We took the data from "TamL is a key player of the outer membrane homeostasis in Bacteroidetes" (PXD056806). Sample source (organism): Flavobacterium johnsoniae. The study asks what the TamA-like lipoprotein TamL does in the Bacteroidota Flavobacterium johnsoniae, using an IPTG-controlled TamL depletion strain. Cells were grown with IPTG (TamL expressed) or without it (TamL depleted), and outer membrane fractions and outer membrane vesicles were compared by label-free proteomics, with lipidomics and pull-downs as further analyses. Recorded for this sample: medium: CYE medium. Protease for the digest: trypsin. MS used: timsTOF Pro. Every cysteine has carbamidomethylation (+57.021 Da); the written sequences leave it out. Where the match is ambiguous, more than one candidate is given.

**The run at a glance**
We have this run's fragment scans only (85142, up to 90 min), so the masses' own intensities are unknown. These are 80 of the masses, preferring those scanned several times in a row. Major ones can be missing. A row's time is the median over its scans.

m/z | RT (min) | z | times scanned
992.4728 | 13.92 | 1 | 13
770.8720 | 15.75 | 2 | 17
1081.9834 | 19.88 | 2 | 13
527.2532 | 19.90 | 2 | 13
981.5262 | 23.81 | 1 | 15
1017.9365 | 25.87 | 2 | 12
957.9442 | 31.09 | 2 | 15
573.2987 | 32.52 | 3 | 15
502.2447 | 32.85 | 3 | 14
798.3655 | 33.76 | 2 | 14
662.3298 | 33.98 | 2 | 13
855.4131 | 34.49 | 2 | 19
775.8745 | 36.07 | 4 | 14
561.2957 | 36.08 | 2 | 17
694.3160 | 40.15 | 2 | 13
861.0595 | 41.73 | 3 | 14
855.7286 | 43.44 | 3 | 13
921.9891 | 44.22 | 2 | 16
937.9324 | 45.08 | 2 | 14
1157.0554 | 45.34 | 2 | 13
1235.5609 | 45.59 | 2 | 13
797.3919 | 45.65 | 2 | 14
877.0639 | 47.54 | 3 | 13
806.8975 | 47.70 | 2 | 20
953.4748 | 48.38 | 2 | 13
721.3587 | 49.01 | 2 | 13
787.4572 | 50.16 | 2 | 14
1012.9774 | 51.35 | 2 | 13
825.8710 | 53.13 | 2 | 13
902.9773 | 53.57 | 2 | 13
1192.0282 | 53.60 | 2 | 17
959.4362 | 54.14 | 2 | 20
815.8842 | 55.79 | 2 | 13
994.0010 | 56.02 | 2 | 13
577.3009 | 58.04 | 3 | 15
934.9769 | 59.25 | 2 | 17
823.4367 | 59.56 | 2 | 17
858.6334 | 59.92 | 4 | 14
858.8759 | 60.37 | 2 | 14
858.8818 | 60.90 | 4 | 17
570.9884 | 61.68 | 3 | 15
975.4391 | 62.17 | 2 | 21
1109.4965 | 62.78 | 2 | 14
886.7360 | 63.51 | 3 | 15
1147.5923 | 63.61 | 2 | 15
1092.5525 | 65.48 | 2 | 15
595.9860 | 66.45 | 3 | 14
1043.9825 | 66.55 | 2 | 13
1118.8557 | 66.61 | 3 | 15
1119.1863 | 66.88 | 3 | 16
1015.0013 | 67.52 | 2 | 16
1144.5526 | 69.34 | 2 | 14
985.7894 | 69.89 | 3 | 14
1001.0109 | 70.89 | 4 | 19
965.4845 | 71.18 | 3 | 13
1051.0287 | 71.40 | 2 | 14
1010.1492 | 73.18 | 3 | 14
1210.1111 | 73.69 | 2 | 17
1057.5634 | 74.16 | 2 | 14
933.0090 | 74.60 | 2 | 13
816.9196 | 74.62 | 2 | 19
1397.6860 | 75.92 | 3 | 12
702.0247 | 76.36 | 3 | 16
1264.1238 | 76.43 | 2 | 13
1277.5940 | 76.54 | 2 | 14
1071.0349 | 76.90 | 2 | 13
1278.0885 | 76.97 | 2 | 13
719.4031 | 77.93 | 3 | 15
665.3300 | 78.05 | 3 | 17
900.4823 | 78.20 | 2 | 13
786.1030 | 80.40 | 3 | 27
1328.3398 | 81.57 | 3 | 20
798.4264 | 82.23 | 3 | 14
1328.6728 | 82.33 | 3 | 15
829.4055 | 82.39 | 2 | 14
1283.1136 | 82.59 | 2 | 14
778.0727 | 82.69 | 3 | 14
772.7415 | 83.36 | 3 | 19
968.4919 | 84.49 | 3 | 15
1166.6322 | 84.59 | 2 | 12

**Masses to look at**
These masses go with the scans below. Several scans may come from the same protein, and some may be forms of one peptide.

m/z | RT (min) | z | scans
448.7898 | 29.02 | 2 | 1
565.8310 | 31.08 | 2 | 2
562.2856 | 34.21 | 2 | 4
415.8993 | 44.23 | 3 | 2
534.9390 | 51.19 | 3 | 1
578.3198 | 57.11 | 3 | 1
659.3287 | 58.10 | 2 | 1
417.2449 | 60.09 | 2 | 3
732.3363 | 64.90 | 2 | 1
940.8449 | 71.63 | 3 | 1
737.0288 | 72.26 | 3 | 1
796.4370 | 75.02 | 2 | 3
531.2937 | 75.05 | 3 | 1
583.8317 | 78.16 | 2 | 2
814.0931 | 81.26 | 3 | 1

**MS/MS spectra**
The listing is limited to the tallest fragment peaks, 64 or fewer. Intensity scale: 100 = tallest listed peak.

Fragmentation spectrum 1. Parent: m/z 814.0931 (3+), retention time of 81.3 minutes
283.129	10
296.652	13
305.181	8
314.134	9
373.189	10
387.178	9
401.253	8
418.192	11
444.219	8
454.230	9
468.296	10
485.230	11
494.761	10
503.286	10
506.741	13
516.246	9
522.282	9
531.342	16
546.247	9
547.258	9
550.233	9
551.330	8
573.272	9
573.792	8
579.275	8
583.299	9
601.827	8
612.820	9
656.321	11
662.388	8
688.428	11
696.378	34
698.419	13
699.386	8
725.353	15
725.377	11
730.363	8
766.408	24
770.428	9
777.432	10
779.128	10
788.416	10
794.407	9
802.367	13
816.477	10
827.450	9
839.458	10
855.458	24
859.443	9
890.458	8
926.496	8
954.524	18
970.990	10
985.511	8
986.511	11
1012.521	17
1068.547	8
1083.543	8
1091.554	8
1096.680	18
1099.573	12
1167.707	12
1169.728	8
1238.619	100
Assignments:
583.299: y5
696.378: y6
1012.521: y10
1238.619: y12
855.458: b8
954.524: b9
1091.554: y21-NH3++
725.353: b7-NH3
314.134: internal PES
Top candidate: LQLNDASLVFTPESSAALGFGFR [90%]

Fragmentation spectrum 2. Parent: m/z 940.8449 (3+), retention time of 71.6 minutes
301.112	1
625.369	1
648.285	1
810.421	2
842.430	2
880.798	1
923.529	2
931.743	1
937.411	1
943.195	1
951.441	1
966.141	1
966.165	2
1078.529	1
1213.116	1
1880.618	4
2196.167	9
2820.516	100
Assignments:
2196.167: y19
625.369: b6
2820.516: precursor
Top candidate: ALIVNNPSDLPEPSKLDRVEEPFIK [60%]

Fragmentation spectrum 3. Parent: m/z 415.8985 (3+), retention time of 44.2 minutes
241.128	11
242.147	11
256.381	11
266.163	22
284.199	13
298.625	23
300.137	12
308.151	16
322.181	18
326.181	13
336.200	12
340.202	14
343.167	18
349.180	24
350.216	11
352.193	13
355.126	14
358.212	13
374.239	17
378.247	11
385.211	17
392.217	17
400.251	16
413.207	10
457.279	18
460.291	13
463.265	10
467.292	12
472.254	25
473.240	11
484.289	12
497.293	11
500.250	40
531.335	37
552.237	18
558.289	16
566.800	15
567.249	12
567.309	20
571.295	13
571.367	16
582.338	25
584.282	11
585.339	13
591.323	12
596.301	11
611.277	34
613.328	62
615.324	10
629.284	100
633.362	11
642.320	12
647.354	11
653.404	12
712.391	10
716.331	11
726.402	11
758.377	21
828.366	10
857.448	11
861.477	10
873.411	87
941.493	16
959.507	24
Assignments:
633.362: y5
861.477: y7
566.800: y9++
484.289: b4
613.328: b5
558.289: y9-NH3++
596.301: b5-NH3
585.339: a5
Top candidate: LDRVEEPFIK [90%]

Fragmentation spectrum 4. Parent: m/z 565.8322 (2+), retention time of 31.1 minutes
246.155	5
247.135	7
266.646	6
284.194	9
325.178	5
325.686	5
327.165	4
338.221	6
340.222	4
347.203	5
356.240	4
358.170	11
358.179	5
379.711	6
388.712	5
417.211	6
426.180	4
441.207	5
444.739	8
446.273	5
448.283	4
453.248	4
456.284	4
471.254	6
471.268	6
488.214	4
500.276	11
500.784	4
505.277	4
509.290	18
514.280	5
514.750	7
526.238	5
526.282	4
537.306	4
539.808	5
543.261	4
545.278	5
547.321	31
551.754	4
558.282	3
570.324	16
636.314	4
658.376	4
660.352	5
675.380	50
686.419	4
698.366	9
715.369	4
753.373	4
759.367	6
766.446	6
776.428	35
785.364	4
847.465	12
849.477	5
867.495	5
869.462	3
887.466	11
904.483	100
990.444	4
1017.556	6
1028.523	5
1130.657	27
Assignments:
246.155: y2
347.203: y3
446.273: y4
547.321: y5
675.380: y6
776.428: y7
388.712: y7++
847.465: y8
904.483: y9
1017.556: y10
509.290: y10++
284.194: b3
456.284: b5
379.711: y7-H2O++
887.466: y9-NH3
500.276: y10-H2O++
500.784: y10-NH3++
766.446: b8-H2O
867.495: b9-H2O
1130.657: precursor
358.170: internal GATQ
Top candidate: LLGATQTVTAR [99%]

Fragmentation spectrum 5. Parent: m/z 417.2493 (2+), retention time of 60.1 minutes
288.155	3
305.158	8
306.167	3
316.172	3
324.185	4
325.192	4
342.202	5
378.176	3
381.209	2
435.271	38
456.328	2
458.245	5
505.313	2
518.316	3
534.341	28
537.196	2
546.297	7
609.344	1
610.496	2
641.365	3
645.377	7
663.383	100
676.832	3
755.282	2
Assignments:
435.271: y3
534.341: y4
663.383: y5
305.158: y2-NH3
645.377: y5-H2O
381.209: b4-H2O
641.365: b6-H2O
342.202: internal IEV
Top candidate: GIEVIFR [98%]

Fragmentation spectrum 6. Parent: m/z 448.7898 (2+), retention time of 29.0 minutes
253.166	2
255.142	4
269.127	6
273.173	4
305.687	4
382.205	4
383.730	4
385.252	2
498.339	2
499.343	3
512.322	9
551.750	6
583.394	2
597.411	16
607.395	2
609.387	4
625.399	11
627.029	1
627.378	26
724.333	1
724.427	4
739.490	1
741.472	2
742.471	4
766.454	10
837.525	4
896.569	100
Assignments:
385.252: y3
498.339: y4
627.378: y5
512.322: b4
625.399: b5
255.142: y2-NH3
305.687: y5-NH3++
766.454: y6-NH3
383.730: y6-NH3++
253.166: b2-NH3
382.205: b3-NH3
607.395: b5-H2O
Top candidate: LRELIPR [99%]

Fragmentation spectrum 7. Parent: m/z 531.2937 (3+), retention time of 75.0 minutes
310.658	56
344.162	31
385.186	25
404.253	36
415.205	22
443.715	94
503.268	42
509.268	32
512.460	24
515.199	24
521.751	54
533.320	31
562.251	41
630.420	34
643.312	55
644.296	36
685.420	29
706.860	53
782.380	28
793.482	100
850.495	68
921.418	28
Assignments:
404.253: y4
630.420: y6
793.482: y7
850.495: y8
643.312: b7
782.380: b9-NH3
Top candidate: NVVSAGDVGYLISGIK [90%]

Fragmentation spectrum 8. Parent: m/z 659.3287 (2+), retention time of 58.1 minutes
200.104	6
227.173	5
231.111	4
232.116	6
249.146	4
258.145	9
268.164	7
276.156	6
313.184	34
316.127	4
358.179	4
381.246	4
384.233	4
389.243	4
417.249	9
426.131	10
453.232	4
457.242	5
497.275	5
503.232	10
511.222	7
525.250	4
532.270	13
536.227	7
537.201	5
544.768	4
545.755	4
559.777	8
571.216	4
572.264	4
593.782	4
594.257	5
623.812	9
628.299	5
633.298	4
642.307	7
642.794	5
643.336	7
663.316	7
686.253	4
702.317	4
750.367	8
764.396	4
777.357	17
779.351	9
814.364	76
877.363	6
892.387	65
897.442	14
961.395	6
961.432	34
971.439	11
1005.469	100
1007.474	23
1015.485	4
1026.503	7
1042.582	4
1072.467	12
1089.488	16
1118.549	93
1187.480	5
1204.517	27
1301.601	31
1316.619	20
Assignments:
417.249: y3
532.270: y4
663.316: y5
777.357: y6
892.387: y7
1005.469: y8
503.232: y8++
1118.549: y9
559.777: y9++
623.812: y10++
200.104: b2
313.184: b3
Top candidate: AQLLDNMDLER [99%]
Likely interfering peptide: IDQFYDM[Oxidation]IEK/2 at m/z 659.30, with y2 276.156, y3 389.243, y6 814.364, y7 961.432, y8 1089.488, y9 1204.517

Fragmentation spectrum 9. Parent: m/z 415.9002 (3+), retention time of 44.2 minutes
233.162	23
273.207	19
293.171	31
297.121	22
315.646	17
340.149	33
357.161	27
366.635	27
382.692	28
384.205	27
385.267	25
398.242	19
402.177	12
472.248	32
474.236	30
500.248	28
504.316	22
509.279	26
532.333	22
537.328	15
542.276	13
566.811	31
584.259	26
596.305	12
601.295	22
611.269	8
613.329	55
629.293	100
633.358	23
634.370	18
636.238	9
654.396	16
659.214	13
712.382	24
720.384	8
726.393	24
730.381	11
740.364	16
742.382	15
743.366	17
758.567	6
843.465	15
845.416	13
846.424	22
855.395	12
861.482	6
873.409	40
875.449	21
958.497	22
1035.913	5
The same precursor as scan 3 and at about the same time. The peaks in common include that scan's b5, y5, y7 and y9++.
Assignments:
504.316: y4
633.358: y5
861.482: y7
566.811: y9++
613.329: b5
742.382: b6
843.465: y7-H2O
596.305: b5-NH3
Top candidate: LDRVEEPFIK [90%]

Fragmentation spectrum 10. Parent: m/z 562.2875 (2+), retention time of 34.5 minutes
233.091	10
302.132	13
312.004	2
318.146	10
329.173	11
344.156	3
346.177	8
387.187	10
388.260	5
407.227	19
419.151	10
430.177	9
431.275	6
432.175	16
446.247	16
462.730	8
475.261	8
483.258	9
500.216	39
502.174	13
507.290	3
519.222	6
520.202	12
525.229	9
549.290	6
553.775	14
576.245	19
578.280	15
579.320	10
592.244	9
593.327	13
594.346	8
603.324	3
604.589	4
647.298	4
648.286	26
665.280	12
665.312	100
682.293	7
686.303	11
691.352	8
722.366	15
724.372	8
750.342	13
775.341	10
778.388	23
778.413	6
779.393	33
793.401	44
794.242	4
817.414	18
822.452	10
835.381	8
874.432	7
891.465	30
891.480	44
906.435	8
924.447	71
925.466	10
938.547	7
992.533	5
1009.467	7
Assignments:
578.280: y5
665.312: y6
778.388: y7
891.480: y8
446.247: y8++
992.533: y9
233.091: b2
346.177: b3
647.298: y6-H2O
648.286: y6-NH3
553.775: precursor-NH3++
432.175: internal TDNT
Top candidate: MTLISTDNTK [99%]

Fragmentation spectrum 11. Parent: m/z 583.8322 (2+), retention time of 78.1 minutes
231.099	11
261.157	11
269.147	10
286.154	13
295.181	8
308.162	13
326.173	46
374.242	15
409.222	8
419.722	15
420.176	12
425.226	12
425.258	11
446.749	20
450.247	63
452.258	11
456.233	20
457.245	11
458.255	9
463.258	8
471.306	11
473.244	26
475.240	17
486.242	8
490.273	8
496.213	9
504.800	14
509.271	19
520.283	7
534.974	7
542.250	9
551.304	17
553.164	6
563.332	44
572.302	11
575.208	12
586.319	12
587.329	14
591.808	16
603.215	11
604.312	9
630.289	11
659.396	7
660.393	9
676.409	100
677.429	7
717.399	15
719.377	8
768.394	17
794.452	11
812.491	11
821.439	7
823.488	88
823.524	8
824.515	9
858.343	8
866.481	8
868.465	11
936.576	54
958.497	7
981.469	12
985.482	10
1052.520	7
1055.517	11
Assignments:
450.247: y3
563.332: y4
823.488: y6
936.576: y7
231.099: b2
286.154: y2-NH3
659.396: y5-NH3
326.173: b3-H2O
473.244: b4-H2O
586.319: b5-H2O
Top candidate: ETIFILFQR [99%]

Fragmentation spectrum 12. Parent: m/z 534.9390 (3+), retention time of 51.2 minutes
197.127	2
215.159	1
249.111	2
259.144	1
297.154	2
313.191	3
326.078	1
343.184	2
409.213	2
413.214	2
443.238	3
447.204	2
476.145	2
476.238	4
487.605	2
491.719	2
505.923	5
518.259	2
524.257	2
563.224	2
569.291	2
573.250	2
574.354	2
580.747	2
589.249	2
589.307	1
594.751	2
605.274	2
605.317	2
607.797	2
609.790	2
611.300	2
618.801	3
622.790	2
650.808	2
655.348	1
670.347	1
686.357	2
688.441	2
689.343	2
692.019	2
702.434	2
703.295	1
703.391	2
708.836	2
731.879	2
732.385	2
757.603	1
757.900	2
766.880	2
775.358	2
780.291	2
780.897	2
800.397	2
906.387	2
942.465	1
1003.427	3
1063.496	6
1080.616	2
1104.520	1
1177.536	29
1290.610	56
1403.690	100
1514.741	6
Compared with scan 8, the neutral mass is about 285.15 Da heavier. The peaks in common include that scan's b3. Moved by the same mass: scan 8's y7 to 1177.536 (y9 here), y8 to 1290.610 (y10 here), y9 to 1403.690 (y11 here).
Assignments:
589.307: y4
409.213: y6++
1177.536: y9
1290.610: y10
1403.690: y11
313.191: b3
655.348: b6
443.238: y3-NH3
343.184: y5-NH3++
800.397: y6-NH3
580.747: y9-NH3++
1514.741: y12-NH3
476.145: internal DNMD
Top candidate: AQLLDNMDLERER [90%]

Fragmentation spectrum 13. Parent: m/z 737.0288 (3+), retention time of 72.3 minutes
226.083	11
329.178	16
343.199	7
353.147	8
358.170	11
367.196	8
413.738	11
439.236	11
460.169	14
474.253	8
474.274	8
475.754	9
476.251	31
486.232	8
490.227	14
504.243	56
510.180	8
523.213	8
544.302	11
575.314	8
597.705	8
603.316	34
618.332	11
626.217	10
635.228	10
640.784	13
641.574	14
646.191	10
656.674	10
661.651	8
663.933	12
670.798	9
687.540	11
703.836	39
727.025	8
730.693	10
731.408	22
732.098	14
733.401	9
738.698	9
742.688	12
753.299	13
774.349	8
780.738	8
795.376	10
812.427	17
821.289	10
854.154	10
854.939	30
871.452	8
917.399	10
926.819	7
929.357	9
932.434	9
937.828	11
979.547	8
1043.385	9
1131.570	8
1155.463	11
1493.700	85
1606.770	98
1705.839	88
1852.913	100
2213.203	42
Assignments:
475.754: y7++
703.836: y11++
1493.700: y12
1606.770: y13
1705.839: y14
1852.913: y15
504.243: b5
603.316: b6
795.376: y13-NH3++
226.083: b3-H2O
486.232: b5-H2O
476.251: a5
575.314: a6
Top candidate: AGDLFVISPDDEHYFDIKK [90%]

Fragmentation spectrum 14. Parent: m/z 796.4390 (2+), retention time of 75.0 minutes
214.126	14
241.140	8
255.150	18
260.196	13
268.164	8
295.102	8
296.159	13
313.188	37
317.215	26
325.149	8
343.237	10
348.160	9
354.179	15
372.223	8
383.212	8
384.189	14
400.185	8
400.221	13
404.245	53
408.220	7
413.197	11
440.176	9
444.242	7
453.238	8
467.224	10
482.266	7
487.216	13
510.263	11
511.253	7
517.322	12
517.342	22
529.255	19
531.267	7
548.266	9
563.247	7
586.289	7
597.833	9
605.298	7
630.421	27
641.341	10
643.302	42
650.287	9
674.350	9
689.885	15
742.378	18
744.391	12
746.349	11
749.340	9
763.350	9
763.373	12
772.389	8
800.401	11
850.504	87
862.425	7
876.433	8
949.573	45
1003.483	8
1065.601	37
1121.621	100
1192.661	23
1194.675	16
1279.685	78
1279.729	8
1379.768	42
The same neutral mass as scan 7, at another charge and at about the same time. Shared peaks include that scan's b7, y4, y6 and y8.
Assignments:
260.196: y2
317.215: y3
404.245: y4
517.342: y5
630.421: y6
850.504: y8
949.573: y9
1121.621: y11
1192.661: y12
1279.685: y13
689.885: y14++
313.188: b3
400.221: b4
643.302: b7
742.378: b8
296.159: b3-NH3
453.238: b5-H2O
510.263: b6-H2O
511.253: b6-NH3
372.223: a4
Top candidate: NVVSAGDVGYLISGIK [99%]

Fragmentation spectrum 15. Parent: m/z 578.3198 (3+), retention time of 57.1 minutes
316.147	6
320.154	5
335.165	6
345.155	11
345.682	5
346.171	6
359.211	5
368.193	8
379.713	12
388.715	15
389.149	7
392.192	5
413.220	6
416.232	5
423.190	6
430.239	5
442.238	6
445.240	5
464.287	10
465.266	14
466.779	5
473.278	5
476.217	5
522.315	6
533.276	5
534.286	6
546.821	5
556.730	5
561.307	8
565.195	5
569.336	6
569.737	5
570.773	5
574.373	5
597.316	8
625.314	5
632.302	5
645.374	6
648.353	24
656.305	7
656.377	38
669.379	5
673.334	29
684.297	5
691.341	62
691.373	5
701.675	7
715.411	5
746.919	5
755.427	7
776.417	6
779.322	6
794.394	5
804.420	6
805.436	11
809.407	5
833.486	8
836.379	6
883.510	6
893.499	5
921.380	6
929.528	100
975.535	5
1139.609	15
Assignments:
648.353: y6
929.528: y9
465.266: y9++
691.341: b6
346.171: b6++
804.420: b7
673.334: b6-H2O
442.238: b8-H2O++
316.147: internal SID
Top candidate: YSKPNTIPAISIDSVK [60%]

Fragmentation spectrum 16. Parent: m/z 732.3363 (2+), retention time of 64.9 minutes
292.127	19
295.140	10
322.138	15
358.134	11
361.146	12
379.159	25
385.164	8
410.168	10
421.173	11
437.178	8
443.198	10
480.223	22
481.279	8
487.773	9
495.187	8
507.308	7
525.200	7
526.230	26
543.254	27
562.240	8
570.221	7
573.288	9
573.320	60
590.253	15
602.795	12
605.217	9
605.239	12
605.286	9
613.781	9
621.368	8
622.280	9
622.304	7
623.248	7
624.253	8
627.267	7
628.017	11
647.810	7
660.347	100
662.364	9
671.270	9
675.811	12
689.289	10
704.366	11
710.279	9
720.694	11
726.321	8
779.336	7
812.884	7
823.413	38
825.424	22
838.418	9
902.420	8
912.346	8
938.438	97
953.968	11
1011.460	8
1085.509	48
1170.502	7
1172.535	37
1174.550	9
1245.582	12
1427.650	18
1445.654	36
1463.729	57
Assignments:
573.320: y5
660.347: y6
823.413: y7
938.438: y8
1085.509: y9
543.254: y9++
1172.535: y10
622.304: y11++
292.127: b3
379.159: b4
526.230: b5
613.781: y11-NH3++
361.146: b4-H2O
623.248: b6-H2O
322.138: internal YAS
421.173: internal ASFD
Top candidate: GYASFDYSPIGMR [99%]

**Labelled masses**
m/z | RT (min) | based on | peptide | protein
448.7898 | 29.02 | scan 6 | LRELIPR | lepA
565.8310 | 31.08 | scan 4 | LLGATQTVTAR | lepA
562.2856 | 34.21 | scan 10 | MTLISTDNTK | Ferric uptake regulation protein (A0A1M5PTG4)
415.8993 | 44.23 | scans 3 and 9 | LDRVEEPFIK | lepA
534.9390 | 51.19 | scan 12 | AQLLDNMDLERER | lepA
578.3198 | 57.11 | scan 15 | YSKPNTIPAISIDSVK (uncertain) | histidine kinase (A0A1M5NLP8), if the peptide is right
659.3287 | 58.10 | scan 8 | AQLLDNMDLER | lepA
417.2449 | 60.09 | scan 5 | GIEVIFR | lepA
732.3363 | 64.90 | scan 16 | GYASFDYSPIGMR | lepA
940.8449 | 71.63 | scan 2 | ALIVNNPSDLPEPSKLDRVEEPFIK (uncertain) | lepA, if the peptide is right
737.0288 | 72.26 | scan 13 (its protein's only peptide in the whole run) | AGDLFVISPDDEHYFDIKK | Transcriptional regulator, AraC family (A0A1M5KQ39) (rests on one peptide)
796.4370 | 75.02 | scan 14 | NVVSAGDVGYLISGIK | lepA
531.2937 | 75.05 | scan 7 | NVVSAGDVGYLISGIK | lepA
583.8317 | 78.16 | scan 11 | ETIFILFQR | histidine kinase (A0A1M5NLP8)
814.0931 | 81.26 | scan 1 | LQLNDASLVFTPESSAALGFGFR | lepA

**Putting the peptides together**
- Scans 1, 3, 4, 5, 6, 7, 8, 9, 12, 14 and 16: 9 peptides of Elongation factor 4 (lepA, A5FLU8). These scans cover residues 24-34, 38-50, 204-210, 247-262, 316-338, 397-406, 466-478 and 517-523 of its 598 residues. Scan 2 may belong here too.